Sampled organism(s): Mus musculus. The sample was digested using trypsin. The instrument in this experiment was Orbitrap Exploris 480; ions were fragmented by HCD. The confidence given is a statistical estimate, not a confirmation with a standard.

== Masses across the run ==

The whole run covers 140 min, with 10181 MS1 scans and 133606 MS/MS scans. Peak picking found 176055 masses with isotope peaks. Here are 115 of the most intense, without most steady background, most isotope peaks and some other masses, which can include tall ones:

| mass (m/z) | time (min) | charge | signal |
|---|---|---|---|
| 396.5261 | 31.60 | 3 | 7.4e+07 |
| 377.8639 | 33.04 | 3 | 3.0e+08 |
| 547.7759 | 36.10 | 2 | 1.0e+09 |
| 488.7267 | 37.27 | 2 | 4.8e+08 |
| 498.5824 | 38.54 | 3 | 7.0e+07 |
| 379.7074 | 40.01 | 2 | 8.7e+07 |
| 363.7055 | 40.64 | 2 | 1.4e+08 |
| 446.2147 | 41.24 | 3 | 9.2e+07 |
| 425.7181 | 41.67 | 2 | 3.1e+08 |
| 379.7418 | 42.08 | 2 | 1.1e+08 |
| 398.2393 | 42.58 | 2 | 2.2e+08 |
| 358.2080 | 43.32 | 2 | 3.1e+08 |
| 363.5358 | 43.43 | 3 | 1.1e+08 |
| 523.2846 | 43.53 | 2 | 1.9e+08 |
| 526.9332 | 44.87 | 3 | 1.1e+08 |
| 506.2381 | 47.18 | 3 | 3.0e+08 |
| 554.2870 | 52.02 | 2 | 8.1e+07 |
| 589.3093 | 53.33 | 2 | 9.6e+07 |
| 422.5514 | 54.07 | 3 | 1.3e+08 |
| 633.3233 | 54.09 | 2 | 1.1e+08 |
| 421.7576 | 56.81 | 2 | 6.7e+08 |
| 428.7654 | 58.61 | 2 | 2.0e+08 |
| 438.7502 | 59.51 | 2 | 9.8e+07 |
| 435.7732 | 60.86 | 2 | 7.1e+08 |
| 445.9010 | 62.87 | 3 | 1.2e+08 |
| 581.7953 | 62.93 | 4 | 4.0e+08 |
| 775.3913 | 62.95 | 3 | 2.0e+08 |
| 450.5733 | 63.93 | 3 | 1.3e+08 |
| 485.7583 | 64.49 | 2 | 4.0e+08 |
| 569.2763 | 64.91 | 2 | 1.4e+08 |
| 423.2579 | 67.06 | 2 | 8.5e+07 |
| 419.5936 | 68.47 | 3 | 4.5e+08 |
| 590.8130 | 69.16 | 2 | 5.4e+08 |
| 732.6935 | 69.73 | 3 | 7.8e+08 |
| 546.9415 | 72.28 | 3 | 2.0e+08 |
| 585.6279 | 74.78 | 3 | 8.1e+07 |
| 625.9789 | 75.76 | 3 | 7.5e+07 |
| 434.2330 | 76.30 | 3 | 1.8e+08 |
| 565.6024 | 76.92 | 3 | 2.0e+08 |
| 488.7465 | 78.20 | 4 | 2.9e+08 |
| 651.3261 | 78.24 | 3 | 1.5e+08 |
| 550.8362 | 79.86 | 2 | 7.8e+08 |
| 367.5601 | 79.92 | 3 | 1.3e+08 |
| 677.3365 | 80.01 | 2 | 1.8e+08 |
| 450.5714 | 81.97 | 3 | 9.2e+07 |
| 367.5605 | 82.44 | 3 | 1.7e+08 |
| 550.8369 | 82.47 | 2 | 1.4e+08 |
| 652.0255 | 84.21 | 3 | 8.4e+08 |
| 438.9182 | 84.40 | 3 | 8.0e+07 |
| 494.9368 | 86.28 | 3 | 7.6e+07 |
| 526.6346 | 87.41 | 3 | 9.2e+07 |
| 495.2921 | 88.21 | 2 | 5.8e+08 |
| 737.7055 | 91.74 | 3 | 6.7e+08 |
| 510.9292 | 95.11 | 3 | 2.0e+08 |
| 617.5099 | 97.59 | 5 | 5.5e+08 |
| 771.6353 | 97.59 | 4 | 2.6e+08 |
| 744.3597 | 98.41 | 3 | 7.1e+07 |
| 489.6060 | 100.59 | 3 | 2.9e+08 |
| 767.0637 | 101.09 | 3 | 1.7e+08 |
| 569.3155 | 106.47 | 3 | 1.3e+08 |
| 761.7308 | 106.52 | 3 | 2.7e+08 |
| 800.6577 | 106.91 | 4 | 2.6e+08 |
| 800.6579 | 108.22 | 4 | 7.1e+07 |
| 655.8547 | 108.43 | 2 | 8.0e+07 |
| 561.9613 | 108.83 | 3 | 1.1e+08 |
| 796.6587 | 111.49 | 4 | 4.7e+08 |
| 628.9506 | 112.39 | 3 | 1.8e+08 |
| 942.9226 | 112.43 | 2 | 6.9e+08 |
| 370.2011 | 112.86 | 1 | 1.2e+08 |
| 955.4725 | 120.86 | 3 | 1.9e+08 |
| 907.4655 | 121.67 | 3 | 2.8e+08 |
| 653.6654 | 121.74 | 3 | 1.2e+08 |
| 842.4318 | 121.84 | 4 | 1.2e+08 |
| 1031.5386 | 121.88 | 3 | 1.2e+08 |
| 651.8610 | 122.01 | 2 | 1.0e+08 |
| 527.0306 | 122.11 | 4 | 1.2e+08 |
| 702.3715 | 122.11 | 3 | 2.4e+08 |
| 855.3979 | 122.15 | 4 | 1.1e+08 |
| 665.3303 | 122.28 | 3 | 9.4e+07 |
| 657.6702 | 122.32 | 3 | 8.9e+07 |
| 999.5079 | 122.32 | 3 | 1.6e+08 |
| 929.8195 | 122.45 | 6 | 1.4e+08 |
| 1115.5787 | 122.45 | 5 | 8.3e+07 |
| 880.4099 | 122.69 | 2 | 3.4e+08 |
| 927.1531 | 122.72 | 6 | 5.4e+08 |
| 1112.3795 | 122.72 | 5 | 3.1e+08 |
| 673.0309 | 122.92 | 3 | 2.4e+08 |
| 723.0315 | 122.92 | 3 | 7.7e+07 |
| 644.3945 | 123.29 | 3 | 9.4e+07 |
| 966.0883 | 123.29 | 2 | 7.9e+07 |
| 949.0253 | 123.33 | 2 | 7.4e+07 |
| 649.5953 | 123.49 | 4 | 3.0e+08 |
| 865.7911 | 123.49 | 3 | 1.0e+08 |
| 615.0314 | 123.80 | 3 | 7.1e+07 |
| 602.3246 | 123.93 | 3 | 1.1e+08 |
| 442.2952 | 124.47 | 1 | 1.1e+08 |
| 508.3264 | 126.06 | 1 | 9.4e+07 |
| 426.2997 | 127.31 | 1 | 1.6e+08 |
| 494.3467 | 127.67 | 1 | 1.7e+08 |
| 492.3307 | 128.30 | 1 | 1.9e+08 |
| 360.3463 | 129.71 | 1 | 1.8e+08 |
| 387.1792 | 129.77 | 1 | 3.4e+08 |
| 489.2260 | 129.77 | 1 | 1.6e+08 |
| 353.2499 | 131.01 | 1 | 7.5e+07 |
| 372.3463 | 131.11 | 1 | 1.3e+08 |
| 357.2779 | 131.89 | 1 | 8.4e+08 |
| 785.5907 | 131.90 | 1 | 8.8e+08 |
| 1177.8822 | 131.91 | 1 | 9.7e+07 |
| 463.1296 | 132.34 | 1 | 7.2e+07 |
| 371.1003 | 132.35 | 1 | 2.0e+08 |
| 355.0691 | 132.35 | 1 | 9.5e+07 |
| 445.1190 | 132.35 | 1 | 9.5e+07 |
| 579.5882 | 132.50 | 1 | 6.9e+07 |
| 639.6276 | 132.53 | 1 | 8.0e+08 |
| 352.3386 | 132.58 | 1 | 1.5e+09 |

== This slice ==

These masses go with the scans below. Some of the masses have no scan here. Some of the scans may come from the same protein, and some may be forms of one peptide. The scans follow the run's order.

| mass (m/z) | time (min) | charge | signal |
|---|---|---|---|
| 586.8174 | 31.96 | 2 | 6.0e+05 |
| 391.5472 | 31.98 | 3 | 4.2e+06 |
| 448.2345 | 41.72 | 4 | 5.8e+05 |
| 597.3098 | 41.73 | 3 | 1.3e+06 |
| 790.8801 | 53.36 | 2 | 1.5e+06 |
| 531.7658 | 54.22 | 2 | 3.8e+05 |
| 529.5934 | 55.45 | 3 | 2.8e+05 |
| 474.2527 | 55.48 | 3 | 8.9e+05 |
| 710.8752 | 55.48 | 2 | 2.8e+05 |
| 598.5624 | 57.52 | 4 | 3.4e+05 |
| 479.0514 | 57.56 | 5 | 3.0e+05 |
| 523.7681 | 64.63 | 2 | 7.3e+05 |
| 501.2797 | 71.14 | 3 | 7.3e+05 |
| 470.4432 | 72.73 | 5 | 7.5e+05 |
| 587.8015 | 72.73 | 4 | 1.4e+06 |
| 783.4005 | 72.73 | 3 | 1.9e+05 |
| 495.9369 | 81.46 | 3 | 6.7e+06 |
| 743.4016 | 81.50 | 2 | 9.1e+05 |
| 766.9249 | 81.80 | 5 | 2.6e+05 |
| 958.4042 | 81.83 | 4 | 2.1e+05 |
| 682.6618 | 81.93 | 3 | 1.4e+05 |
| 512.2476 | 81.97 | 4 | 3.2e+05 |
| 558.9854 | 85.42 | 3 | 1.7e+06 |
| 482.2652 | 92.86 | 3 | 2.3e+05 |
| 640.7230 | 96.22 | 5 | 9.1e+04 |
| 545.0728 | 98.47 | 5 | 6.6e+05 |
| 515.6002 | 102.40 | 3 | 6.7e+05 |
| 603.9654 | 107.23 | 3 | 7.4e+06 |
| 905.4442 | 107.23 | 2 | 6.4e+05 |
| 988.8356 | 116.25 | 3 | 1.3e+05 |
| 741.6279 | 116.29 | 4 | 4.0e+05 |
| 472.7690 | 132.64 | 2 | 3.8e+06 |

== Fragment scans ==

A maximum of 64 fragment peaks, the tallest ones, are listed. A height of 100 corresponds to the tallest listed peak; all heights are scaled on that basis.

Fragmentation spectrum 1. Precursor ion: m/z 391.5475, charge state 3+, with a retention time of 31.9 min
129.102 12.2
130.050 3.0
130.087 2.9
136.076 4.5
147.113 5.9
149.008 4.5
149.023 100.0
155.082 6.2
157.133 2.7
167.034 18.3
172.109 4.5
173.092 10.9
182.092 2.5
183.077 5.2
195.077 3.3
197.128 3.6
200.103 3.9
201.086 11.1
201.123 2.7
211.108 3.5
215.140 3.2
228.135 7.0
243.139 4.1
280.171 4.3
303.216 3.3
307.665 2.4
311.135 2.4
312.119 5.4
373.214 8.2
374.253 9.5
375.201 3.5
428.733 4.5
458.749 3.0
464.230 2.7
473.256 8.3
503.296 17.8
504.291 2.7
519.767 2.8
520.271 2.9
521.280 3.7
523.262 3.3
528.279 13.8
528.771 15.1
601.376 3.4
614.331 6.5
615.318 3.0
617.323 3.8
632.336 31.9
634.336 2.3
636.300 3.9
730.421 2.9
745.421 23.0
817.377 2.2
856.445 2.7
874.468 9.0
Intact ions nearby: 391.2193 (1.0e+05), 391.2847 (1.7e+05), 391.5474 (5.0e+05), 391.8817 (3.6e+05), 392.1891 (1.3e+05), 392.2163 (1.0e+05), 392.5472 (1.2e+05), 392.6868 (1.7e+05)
Explained peaks:
  147.113 y1
  303.216 y2
  374.253 y3
  503.296 y4
  632.336 y5
  745.421 y6
  373.214 y6^2
  874.468 y7
  473.256 y8^2
  228.135 b2
  129.102 y1-H2O
  130.087 y1-NH3
  614.331 y5-H2O
  615.318 y5-NH3
  307.665 y5-H2O^2
  856.445 y7-H2O
  428.733 y7-H2O^2
  528.279 y9-H2O^2
  528.771 y9-NH3^2
  211.108 b2-NH3
  172.109 int QA-CO
  173.092 int AE-CO
  183.077 int AE-H2O
  200.103 int QA
  201.086 int AE
Rank 1: VQAELEEARK (0.99)

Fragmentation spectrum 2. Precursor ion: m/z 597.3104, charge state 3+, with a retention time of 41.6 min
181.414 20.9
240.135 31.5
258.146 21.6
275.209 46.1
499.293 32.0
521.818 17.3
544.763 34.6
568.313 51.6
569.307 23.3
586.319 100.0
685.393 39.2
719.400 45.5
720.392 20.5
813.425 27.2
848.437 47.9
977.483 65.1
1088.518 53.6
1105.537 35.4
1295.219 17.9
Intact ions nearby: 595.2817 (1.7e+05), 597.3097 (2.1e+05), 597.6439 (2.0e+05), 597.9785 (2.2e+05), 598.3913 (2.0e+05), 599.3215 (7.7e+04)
Explained peaks:
  275.209 y2
  719.400 y6
  848.437 y7
  977.483 y8
  1105.537 y9
  258.146 b2
  499.293 b5
  586.319 b6
  685.393 b7
  1088.518 y9-NH3
  544.763 y9-NH3^2
  240.135 b2-H2O
  568.313 b6-H2O
Rank 1: KEAAVSVQEESDLEKK (0.99)

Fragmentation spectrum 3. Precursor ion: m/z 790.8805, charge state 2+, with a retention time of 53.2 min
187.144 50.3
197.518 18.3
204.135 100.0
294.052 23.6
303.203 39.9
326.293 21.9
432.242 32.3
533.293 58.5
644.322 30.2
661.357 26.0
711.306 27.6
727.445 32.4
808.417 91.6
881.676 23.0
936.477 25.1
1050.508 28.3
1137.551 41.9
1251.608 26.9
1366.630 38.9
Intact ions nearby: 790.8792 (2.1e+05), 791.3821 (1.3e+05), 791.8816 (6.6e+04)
Explained peaks:
  204.135 y2
  303.203 y3
  432.242 y4
  533.293 y5
  661.357 y6
  808.417 y7
  936.477 y8
  1050.508 y9
  1137.551 y10
  1251.608 y11
  1366.630 y12
  644.322 y6-NH3
  187.144 a2
Rank 1: LTDNSNQFQTEVGK (0.99)

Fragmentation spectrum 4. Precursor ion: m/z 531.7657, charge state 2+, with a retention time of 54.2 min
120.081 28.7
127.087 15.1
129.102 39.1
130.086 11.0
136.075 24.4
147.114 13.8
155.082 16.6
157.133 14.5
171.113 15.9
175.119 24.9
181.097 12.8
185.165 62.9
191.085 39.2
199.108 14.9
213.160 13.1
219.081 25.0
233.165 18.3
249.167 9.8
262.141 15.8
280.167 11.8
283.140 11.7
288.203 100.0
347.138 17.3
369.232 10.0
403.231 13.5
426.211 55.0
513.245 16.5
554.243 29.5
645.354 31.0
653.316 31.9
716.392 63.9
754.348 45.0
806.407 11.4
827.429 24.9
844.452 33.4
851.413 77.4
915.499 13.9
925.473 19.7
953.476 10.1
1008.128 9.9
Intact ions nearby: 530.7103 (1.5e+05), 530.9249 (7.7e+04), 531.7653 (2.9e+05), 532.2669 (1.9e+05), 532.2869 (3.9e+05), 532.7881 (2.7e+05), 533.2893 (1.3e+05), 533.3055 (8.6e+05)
Explained peaks:
  175.119 y1
  288.203 y2
  403.231 y3
  645.354 y5
  716.392 y6
  844.452 y7
  915.499 y8
  219.081 b2
  347.138 b3
  827.429 y7-NH3
  155.082 b2-CH4SO
  283.140 b3-CH4SO
  513.245 b5-H2O
  191.085 a2
Rank 1: M[Oxidation]AQALEDLR (0.99)

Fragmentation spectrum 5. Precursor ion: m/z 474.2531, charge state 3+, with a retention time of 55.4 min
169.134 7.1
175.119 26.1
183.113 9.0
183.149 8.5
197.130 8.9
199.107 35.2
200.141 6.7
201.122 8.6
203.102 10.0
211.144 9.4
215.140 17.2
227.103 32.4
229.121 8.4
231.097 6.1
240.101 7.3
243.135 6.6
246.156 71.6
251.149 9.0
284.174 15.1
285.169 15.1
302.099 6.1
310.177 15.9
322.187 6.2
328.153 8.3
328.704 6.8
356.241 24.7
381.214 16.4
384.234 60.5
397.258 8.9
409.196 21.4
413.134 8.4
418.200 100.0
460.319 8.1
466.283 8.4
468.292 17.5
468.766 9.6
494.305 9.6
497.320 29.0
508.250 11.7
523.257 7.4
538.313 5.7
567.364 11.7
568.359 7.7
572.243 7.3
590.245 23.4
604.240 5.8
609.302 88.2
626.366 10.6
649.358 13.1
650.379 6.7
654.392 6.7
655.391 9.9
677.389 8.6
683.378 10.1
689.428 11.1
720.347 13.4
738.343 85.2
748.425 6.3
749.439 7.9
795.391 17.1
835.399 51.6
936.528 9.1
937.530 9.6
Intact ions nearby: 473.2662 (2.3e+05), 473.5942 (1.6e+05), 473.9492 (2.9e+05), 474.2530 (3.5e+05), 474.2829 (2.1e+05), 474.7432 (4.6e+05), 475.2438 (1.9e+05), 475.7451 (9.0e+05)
Explained peaks:
  310.177 y2
  381.214 y3
  494.305 y4
  795.391 y7
  285.169 b2
  384.234 b3
  497.320 b4
  626.366 b5
  683.378 b6
  720.347 y6-H2O
  356.241 a3
  655.391 a6
Rank 1: RQVLEGEDIAYK (0.99)

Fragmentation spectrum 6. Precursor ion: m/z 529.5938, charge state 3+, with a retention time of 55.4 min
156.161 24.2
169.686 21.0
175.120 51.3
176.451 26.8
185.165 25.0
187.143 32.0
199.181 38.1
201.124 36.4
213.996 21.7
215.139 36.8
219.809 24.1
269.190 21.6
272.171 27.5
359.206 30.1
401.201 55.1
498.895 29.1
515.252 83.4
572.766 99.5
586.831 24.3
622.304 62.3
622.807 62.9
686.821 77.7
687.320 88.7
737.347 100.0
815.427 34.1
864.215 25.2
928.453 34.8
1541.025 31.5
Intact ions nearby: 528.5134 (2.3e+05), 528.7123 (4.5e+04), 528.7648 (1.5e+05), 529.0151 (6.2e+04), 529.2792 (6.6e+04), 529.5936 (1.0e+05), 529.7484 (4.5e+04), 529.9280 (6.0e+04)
Explained peaks:
  175.120 y1
  272.171 y2
  401.201 y6^2
  515.252 y8^2
  572.766 y9^2
  622.304 y10^2
  686.821 y11^2
  737.347 y12^2
  215.139 b2
  187.143 a2
  622.807 y10^2 isotope
  687.320 y11^2 isotope
Rank 1: LTEVDIDDEERPR (0.99)

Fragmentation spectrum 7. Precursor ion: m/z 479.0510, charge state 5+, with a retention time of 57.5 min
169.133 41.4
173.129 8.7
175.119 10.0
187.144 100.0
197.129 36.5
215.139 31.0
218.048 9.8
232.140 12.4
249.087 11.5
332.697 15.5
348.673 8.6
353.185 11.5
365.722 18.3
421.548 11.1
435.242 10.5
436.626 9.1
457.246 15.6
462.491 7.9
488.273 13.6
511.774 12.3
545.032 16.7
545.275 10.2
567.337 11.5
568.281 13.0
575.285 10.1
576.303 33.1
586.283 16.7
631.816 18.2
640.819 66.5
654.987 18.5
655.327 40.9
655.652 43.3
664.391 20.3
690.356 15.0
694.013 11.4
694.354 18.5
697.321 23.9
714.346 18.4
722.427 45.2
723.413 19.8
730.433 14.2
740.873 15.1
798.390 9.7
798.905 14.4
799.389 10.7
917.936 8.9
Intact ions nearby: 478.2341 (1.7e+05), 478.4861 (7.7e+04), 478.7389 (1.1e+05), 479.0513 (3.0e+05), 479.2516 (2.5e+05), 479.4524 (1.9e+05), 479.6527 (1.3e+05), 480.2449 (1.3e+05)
Explained peaks:
  175.119 y1
  232.140 y2
  511.774 y9^2
  576.303 y10^2
  640.819 y11^2
  690.356 y12^2
  740.873 y13^2
  798.390 y14^2
  575.285 y15^3
  694.013 y18^3
  215.139 b2
  457.246 y4-NH3
  631.816 y11-H2O^2
  197.129 b2-H2O
  187.144 a2
  694.354 y18^3 isotope
Rank 1: TLPVQEKDTVEESARPHLEGR (0.99)

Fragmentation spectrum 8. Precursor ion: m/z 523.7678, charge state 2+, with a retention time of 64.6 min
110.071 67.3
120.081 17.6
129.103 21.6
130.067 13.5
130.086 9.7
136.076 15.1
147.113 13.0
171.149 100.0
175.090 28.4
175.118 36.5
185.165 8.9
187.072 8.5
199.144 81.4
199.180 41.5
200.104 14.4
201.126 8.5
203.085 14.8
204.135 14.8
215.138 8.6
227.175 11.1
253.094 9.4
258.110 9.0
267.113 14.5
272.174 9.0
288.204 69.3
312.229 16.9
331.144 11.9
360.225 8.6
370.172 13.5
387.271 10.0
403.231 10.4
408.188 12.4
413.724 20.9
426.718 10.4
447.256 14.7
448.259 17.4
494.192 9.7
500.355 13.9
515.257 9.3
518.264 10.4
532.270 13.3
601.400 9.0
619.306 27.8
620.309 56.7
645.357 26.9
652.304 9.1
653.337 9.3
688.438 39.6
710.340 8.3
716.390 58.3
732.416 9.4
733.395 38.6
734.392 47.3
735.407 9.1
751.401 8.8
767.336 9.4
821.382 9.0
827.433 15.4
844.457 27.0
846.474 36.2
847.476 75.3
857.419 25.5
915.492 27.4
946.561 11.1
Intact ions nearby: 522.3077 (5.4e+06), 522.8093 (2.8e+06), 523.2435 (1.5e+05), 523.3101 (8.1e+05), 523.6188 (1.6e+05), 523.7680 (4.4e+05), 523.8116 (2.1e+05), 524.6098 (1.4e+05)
Against scan 4, the neutral mass is about 16.00 Da lighter. Recurring here: that scan's y1, y2, y3, y5, y6, y7 and y8. Shifted by that mass: that scan's b2 to 203.085, b3 to 331.144.
Explained peaks:
  175.118 y1
  288.204 y2
  403.231 y3
  532.270 y4
  645.357 y5
  716.390 y6
  844.457 y7
  915.492 y8
  203.085 b2
  331.144 b3
  515.257 b5
  827.433 y7-NH3
  413.724 y7-H2O^2
  175.090 a2
Rank 1: MAQALEDLR (0.99)
Likely also present: VVLIGDSGVGK [z=2] - y1 147.113, b2 199.144, y2 204.135, b3 312.229, y4 360.225, y5 447.256, y7 619.306

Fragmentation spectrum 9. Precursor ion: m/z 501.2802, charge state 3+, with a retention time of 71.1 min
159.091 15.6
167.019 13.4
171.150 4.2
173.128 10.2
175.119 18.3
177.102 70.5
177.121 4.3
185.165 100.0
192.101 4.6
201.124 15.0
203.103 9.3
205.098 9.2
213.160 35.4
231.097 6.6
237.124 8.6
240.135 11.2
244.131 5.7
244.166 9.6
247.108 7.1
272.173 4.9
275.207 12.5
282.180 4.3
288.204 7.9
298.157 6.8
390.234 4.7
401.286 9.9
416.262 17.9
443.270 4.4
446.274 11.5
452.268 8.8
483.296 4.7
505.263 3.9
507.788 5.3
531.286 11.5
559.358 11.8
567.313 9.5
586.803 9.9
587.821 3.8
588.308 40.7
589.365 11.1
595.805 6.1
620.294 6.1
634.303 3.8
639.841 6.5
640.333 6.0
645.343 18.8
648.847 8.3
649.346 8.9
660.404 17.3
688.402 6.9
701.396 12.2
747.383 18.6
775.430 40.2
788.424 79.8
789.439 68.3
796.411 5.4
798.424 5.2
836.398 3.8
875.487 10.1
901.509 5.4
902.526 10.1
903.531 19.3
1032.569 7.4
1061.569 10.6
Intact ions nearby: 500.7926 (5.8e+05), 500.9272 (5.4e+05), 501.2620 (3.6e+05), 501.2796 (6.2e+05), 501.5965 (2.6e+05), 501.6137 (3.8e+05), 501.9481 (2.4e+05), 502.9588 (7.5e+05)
Explained peaks:
  275.207 y2
  390.234 y3
  505.263 y4
  634.303 y5
  747.383 y6
  875.487 y7
  1061.569 y8
  531.286 y8^2
  595.805 y9^2
  645.343 y10^2
  213.160 b2
  244.131 y4-H2O^2
  586.803 y9-H2O^2
  185.165 a2
  159.091 imm(W)
Rank 1: LVVEWKLEDDKK (0.99)
Likely also present: VLSIGDGIAR [z=2] - y1 175.119, y4 416.262, y6 588.308, y7 701.396, y8 788.424, y9 901.509

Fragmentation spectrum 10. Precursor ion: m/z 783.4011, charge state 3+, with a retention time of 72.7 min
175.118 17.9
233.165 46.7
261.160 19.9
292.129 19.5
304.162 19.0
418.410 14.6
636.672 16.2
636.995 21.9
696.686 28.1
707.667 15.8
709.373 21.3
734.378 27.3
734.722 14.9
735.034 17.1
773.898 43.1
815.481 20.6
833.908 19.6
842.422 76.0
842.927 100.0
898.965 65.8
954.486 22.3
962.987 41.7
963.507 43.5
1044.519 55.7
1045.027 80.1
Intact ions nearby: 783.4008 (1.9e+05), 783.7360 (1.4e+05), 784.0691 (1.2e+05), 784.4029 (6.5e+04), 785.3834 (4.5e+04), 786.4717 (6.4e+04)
Explained peaks:
  175.118 y1
  304.162 y2
  815.481 y6
  709.373 y11^2
  773.898 y12^2
  842.422 y13^2
  898.965 y14^2
  962.987 y15^2
  1044.519 y16^2
  696.686 y16^3
  734.378 y17^3
  261.160 b2
  833.908 y13-NH3^2
  954.486 y15-NH3^2
  233.165 a2
  292.129 int YQ
  842.927 y13^2 isotope
  1045.027 y16^2 isotope
Rank 1: FLYQLHETEKEDLIREER (0.99)

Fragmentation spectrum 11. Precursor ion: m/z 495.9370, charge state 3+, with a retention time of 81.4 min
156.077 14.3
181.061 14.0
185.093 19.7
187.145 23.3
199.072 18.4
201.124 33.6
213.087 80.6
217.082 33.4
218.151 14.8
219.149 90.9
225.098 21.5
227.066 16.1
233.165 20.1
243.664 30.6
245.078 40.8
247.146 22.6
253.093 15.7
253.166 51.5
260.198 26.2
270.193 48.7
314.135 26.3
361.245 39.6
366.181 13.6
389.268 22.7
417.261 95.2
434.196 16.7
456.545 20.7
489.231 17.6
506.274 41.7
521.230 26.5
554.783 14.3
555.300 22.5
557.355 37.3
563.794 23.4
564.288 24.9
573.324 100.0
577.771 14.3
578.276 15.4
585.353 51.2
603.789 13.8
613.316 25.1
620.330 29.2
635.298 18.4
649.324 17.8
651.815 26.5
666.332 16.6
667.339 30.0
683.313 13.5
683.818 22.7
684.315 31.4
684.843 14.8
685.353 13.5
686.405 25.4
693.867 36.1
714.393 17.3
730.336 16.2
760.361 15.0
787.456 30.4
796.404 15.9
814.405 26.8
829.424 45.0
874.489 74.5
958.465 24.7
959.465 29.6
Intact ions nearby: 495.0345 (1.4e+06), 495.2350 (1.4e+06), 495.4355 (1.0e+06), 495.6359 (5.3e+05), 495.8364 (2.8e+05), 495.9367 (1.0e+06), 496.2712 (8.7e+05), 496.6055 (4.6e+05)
Explained peaks:
  260.198 y2
  361.245 y3
  573.324 y5
  686.405 y6
  787.456 y7
  874.489 y8
  506.274 y9^2
  563.794 y10^2
  620.330 y11^2
  693.867 y12^2
  247.146 b2
  554.783 y10-H2O^2
  685.353 y12-NH3^2
  219.149 a2
  314.135 int PDT
Rank 1: VFLDHSTLPDTLK (0.99)
Likely also present: LRFPAEDEFPDLSSHNNHM[Oxidation]AK [z=5] - y2 218.151, b2 270.193, b3 417.261, b5 585.353, b6 714.393, y6 730.336, b7 829.424, b8 958.465

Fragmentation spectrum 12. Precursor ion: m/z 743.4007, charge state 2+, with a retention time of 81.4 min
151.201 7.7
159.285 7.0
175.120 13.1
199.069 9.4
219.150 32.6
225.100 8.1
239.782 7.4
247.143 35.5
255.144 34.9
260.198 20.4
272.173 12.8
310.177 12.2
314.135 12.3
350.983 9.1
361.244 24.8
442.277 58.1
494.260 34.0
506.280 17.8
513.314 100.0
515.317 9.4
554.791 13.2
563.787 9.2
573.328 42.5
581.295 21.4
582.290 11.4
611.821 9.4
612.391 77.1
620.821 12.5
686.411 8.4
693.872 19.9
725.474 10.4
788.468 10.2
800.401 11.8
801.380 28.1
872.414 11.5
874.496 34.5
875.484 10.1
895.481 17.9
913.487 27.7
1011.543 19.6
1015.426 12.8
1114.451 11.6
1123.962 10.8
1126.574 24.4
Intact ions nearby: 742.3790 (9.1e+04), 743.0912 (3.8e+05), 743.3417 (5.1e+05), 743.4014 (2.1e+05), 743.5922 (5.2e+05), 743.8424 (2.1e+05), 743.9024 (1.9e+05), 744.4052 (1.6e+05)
Same neutral mass as scan 11, in a different charge state and at about the same time. Recurring here: scan 11's y2, y3, y5, y6, y8, y9^2, y10^2 and y12^2.
Explained peaks:
  260.198 y2
  361.244 y3
  573.328 y5
  686.411 y6
  874.496 y8
  1011.543 y9
  506.280 y9^2
  1126.574 y10
  563.787 y10^2
  693.872 y12^2
  247.143 b2
  800.401 b7
  913.487 b8
  554.791 y10-H2O^2
  611.821 y11-NH3^2
  895.481 b8-H2O
  219.150 a2
  314.135 int PDT
Rank 1: VFLDHSTLPDTLK (0.99)

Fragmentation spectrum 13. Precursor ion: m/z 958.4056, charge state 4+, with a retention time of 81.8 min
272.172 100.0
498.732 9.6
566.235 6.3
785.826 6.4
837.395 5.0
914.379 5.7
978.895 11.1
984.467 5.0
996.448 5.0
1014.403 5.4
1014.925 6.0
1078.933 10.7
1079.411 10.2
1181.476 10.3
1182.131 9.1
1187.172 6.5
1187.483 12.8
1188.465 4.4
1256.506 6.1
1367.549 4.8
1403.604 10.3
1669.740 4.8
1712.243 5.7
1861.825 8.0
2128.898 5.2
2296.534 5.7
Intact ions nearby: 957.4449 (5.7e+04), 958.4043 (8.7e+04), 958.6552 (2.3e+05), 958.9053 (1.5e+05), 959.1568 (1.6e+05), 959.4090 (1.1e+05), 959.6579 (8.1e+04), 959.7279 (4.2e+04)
Explained peaks:
  272.172 y2
  837.395 y7
  984.467 y8
  996.448 b9
  498.732 b9^2
  914.379 b16^2
  978.895 b17^2
  1014.403 b18^2
  1078.933 b19^2
  1367.549 b24^2
  1187.483 y20-NH3^2
Rank 1: HSSVQGREN[Deamidated]GEEEEEEEAEFGEEDLFHQQGDPR (0.85); none of these (0.15)

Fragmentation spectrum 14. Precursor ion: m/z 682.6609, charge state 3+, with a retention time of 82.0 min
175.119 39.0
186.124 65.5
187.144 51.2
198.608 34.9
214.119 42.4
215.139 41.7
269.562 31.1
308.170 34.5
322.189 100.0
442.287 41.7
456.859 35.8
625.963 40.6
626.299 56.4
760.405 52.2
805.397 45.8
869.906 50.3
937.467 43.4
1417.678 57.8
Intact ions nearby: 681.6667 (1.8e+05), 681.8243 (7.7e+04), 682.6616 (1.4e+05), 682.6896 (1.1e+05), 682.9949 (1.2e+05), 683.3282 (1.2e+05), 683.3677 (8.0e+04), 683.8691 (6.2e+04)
Explained peaks:
  175.119 y1
  322.189 y2
  869.906 y14^2
  625.963 y15^3
  308.170 b3
  805.397 b14^2
  626.299 y15^3 isotope
Rank 1: GLHEFDSLRDPEVNDFR (0.90)

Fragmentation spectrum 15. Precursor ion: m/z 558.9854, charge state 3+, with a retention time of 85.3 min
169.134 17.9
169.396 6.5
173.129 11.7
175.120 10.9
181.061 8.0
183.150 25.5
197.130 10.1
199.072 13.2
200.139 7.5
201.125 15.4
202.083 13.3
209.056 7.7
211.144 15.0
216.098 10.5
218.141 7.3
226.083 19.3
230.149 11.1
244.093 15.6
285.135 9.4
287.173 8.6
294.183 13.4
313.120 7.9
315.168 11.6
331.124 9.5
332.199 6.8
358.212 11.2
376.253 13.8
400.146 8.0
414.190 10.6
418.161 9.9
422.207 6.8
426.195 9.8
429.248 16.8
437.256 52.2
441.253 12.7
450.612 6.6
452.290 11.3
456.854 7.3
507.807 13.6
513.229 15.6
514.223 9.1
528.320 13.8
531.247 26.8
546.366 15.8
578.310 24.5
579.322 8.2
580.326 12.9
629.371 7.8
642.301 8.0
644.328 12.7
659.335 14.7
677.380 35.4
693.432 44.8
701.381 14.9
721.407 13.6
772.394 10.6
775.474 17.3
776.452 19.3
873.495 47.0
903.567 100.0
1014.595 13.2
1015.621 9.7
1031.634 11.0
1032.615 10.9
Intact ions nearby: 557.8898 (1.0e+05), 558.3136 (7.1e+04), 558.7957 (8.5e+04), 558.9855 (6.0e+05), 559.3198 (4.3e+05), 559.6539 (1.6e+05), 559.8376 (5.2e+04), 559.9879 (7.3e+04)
Explained peaks:
  376.253 y3
  546.366 y5
  693.432 y6
  903.567 y8
  452.290 y8^2
  1031.634 y9
  201.125 b2
  531.247 b5
  644.328 b6
  772.394 b7
  1014.595 y9-NH3
  507.807 y9-NH3^2
  513.229 b5-H2O
  514.223 b5-NH3
  173.129 a2
  315.168 int SNI
  331.124 int ESN
  332.199 int IFA
  358.212 int PIF
  418.161 int SESN
  528.320 int PIFAV
  629.371 int PIFAVT
Rank 1: LSESNIQPIFAVTKK (0.99)

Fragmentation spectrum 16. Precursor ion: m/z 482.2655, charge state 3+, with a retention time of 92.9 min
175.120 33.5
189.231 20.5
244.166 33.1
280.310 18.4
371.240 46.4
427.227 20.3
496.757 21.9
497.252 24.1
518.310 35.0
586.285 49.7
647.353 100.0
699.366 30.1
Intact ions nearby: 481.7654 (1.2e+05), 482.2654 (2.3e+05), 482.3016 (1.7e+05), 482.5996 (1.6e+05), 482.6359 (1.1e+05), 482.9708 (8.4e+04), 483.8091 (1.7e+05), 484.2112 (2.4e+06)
Explained peaks:
  175.120 y1
  371.240 y3
  518.310 y4
  647.353 y5
  586.285 b5
  699.366 b6
Rank 1: DKINDLVEFPVR (0.99)

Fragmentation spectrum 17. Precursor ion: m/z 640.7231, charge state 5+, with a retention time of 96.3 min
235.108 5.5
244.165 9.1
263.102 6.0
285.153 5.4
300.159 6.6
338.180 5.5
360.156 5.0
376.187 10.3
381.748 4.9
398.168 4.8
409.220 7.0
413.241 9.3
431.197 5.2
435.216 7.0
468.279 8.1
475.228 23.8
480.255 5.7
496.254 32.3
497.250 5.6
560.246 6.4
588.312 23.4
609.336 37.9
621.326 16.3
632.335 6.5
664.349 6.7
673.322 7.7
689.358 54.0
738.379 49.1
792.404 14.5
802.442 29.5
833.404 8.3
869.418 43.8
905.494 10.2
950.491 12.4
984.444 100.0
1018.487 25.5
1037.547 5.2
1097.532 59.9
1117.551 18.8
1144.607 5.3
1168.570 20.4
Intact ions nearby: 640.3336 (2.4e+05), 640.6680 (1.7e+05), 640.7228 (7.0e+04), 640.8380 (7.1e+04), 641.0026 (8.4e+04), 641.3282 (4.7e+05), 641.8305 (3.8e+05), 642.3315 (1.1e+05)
Explained peaks:
  338.180 y2
  409.220 y3
  496.254 y4
  609.336 y5
  738.379 y6
  869.418 y7
  435.216 y7^2
  984.444 y8
  1097.532 y9
  1168.570 y10
  235.108 int AY
  413.241 int LALD
  431.197 int ALDM
Rank 1: AM[Oxidation]QQQLAEYQELLDIKLALDMEISAYR (0.90)

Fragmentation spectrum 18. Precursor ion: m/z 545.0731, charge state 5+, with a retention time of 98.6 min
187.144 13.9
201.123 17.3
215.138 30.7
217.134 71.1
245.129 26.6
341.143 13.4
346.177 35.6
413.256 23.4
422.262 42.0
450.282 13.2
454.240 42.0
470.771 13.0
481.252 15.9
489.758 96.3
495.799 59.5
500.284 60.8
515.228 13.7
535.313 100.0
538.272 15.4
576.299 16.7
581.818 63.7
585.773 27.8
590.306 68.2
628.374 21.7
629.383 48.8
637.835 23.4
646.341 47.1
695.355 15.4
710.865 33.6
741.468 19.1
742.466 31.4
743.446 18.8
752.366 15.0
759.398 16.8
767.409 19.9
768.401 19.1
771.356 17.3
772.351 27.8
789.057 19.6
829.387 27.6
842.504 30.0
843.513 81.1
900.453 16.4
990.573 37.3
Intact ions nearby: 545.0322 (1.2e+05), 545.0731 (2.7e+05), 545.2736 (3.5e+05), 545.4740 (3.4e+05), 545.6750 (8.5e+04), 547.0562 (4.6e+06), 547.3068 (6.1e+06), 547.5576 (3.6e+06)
Explained peaks:
  450.282 y3
  454.240 y7^2
  489.758 y8^2
  581.818 y10^2
  646.341 y11^2
  710.865 y12^2
  767.409 y13^2
  900.453 y15^2
  217.134 y3-NH3^2
  481.252 y8-NH3^2
  637.835 y11-NH3^2
  341.143 b4-NH3
  585.773 b11-H2O^2
  771.356 b14-H2O^2
Rank 1: QASAAENHIHELEEALAGERDKFR (0.90)

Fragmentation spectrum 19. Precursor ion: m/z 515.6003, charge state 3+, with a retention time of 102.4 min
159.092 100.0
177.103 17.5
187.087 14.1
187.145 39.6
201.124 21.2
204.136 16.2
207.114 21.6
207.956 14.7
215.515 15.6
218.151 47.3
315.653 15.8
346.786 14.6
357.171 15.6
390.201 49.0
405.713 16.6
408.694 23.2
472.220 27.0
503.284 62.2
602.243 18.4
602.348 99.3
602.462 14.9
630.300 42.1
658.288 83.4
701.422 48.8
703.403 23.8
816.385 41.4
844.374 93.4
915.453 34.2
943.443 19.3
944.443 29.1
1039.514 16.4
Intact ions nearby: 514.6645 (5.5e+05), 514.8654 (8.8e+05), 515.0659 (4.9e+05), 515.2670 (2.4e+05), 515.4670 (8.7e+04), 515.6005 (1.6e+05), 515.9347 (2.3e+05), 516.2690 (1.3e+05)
Explained peaks:
  218.151 y2
  390.201 y4
  503.284 y5
  602.348 y6
  701.422 y7
  472.220 b4
  658.288 b5
  844.374 b6
  943.443 b7
  201.124 y2-NH3
  187.087 y4-NH3^2
  630.300 a5
  816.385 a6
  915.453 a7
  159.092 imm(W)
Rank 1: REEGWWVVIGDAK (0.99)

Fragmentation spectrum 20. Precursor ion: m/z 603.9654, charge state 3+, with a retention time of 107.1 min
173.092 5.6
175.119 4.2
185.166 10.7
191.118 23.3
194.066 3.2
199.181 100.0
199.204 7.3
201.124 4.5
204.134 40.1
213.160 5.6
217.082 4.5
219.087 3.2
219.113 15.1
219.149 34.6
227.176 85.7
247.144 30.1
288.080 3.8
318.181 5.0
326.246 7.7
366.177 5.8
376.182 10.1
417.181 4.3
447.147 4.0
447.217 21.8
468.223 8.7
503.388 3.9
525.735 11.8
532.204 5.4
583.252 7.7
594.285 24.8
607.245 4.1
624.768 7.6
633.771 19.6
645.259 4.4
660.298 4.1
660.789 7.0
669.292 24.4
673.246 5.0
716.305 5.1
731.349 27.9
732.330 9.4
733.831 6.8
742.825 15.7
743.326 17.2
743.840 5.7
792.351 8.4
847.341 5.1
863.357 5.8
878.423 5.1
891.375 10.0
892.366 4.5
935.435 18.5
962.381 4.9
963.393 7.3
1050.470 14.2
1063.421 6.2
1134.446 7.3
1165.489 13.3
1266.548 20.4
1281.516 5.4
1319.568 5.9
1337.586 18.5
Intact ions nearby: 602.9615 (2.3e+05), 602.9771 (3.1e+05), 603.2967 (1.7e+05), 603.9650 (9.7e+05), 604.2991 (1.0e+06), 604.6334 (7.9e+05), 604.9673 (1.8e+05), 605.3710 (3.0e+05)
Explained peaks:
  204.134 y2
  376.182 y4
  447.217 y5
  594.285 y6
  731.349 y7
  366.177 y7^2
  878.423 y8
  935.435 y9
  468.223 y9^2
  1050.470 y10
  525.735 y10^2
  1165.489 y11
  583.252 y11^2
  1266.548 y12
  633.771 y12^2
  1337.586 y13
  669.292 y13^2
  742.825 y14^2
  792.351 y15^2
  227.176 b2
  326.246 b3
  624.768 y12-H2O^2
  1319.568 y13-H2O
  660.298 y13-H2O^2
  660.789 y13-NH3^2
  733.831 y14-H2O^2
  199.181 a2
  173.092 int AT
  185.166 int LV-CO
  191.118 int FA-CO
  213.160 int LV
  217.082 int TD
  219.113 int FA
  219.149 int VF-CO
  247.144 int VF
  288.080 int DDG
  318.181 int VFA
  743.326 y14^2 isotope
Rank 1: LLVFATDDGFHFAGDGK (0.99)

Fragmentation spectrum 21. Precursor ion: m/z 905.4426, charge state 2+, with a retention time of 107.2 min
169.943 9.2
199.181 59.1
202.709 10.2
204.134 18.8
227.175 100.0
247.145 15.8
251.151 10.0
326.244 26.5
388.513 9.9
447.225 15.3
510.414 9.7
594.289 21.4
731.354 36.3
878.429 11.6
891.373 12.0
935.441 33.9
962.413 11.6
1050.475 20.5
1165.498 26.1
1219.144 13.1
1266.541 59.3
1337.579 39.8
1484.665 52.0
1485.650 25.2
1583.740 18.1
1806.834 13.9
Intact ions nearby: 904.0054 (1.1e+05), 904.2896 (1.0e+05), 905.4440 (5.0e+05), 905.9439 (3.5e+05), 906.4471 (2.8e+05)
The same neutral mass as scan 20, in a different charge state and at about the same time. Recurring here: scan 20's y6, y7, y8, y9, y10, y11, y12 and y13.
Explained peaks:
  204.134 y2
  447.225 y5
  594.289 y6
  731.354 y7
  878.429 y8
  935.441 y9
  1050.475 y10
  1165.498 y11
  1266.541 y12
  1337.579 y13
  1484.665 y14
  1583.740 y15
  227.175 b2
  326.244 b3
  199.181 a2
  247.145 int VF
Rank 1: LLVFATDDGFHFAGDGK (0.99)

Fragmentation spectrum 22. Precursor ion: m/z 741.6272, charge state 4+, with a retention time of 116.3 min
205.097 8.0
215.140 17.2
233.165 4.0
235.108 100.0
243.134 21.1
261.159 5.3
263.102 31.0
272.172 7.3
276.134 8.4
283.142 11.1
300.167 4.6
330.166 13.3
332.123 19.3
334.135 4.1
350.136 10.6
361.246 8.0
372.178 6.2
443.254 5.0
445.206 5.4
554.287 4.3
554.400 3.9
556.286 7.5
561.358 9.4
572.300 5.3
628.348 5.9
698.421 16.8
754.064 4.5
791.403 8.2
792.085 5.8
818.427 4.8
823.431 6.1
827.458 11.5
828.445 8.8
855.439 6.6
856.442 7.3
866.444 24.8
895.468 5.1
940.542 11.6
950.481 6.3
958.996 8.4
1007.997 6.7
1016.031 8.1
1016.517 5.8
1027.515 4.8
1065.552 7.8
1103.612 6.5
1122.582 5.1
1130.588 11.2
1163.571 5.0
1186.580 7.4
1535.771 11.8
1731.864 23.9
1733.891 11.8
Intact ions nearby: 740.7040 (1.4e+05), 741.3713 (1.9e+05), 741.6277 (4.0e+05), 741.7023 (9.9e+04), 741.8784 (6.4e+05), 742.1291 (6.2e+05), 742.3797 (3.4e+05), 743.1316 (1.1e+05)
Explained peaks:
  361.246 y3
  561.358 y5
  698.421 y6
  827.458 y7
  940.542 y8
  1103.612 y9
  1535.771 y13
  866.444 y15^2
  958.996 y17^2
  1016.031 y18^2
  1065.552 y19^2
  791.403 y21^3
  263.102 b2
  350.136 b3
  1731.864 b16
  950.481 y17-NH3^2
  332.123 b3-H2O
  445.206 b4-H2O
  235.108 a2
  215.140 int LT
  243.134 int LE
  300.167 int NGK
  330.166 int SLE
  372.178 int ELE
Rank 1: DFSLELEVNGKPVTSDEYLEHSLTLK (0.99)

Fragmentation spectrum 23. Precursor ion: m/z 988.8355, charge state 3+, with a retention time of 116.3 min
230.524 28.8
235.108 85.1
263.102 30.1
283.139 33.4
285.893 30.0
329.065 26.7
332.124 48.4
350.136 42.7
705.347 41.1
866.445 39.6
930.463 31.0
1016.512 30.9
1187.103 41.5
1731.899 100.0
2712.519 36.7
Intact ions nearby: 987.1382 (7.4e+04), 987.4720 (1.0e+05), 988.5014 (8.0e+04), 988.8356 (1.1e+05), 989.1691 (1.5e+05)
Explained peaks:
  1731.899 y15
  866.445 y15^2
  1016.512 y18^2
  1187.103 y21^2
  263.102 b2
  350.136 b3
  705.347 b6
  332.124 b3-H2O
  235.108 a2
Rank 1: DFSLELEVN[Deamidated]GKPVTSDEYLEHSLTLK (0.30); DFSLELEVNGKPVTSDEYLEHSLTLK at M+1 (0.25); none of these (0.45)

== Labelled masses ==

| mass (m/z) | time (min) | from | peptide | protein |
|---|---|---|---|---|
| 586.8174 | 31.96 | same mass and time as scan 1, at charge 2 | VQAELEEARK | Lmnb2 |
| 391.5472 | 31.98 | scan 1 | VQAELEEARK | Lmnb2 |
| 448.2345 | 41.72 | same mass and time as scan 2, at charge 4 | KEAAVSVQEESDLEKK | Dync1i2 |
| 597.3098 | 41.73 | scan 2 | KEAAVSVQEESDLEKK | Dync1i2 |
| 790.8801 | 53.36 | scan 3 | LTDNSNQFQTEVGK | Itgb2 |
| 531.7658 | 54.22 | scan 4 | M[Oxidation]AQALEDLR | Lmnb2 |
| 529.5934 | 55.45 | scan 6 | LTEVDIDDEERPR | Cwc27 |
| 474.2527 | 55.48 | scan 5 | RQVLEGEDIAYK | Lmnb2 |
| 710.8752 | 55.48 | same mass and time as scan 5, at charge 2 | RQVLEGEDIAYK | Lmnb2 |
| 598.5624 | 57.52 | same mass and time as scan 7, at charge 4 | TLPVQEKDTVEESARPHLEGR | Ndufv3 |
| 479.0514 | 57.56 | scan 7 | TLPVQEKDTVEESARPHLEGR | Ndufv3 |
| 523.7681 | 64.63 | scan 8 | MAQALEDLR | Lmnb2 |
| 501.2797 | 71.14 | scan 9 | LVVEWKLEDDKK | Npc2 |
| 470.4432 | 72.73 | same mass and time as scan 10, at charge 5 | FLYQLHETEKEDLIREER | Snrnp200 |
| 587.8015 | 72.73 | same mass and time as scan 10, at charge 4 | FLYQLHETEKEDLIREER | Snrnp200 |
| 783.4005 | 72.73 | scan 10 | FLYQLHETEKEDLIREER | Snrnp200 |
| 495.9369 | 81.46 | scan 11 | VFLDHSTLPDTLK | Itgb2 |
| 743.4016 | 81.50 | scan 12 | VFLDHSTLPDTLK | Itgb2 |
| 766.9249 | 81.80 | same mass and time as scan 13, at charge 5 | HSSVQGREN[Deamidated]GEEEEEEEAEFGEEDLFHQQGDPR | Lmnb2 |
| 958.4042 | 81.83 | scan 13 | HSSVQGREN[Deamidated]GEEEEEEEAEFGEEDLFHQQGDPR | Lmnb2 |
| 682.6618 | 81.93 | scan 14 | GLHEFDSLRDPEVNDFR | Pik3cd |
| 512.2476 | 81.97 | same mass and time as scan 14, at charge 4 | GLHEFDSLRDPEVNDFR | Pik3cd |
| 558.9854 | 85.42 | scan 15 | LSESNIQPIFAVTKK | Itgb2 |
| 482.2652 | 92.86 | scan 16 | DKINDLVEFPVR | Usp19 |
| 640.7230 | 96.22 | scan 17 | AM[Oxidation]QQQLAEYQELLDIKLALDMEISAYR | Lmnb2 |
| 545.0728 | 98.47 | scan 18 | QASAAENHIHELEEALAGERDKFR | Lmnb2 |
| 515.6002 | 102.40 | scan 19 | REEGWWVVIGDAK | Snrnp200 |
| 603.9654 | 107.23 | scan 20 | LLVFATDDGFHFAGDGK | Itgb2 |
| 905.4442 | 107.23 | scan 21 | LLVFATDDGFHFAGDGK | Itgb2 |
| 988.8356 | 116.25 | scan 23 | DFSLELEVN[Deamidated]GKPVTSDEYLEHSLTLK (only a guess) | Gbp2, if the peptide is right |
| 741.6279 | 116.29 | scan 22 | DFSLELEVNGKPVTSDEYLEHSLTLK | Gbp2 |
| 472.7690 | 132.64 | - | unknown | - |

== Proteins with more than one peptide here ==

- Scans 1, 4, 5, 8, 13, 17 and 18: 6 peptides of Lamin-B2 (Lmnb2, P21619). These scans cover residues 102-111, 234-242, 305-328, 344-370, 481-492 and 555-587 of its 596 residues.
- Scans 3, 11, 12, 15, 20 and 21: 4 peptides of Integrin beta-2 (Itgb2, P11835). These scans cover residues 211-224, 259-275, 312-326 and 368-380 of its 771 residues.
- Scans 10 and 19: 2 peptides of U5 small nuclear ribonucleoprotein 200 kDa helicase (Snrnp200, Q6P4T2). These scans cover residues 359-376 and 2060-2072 of its 2136 residues.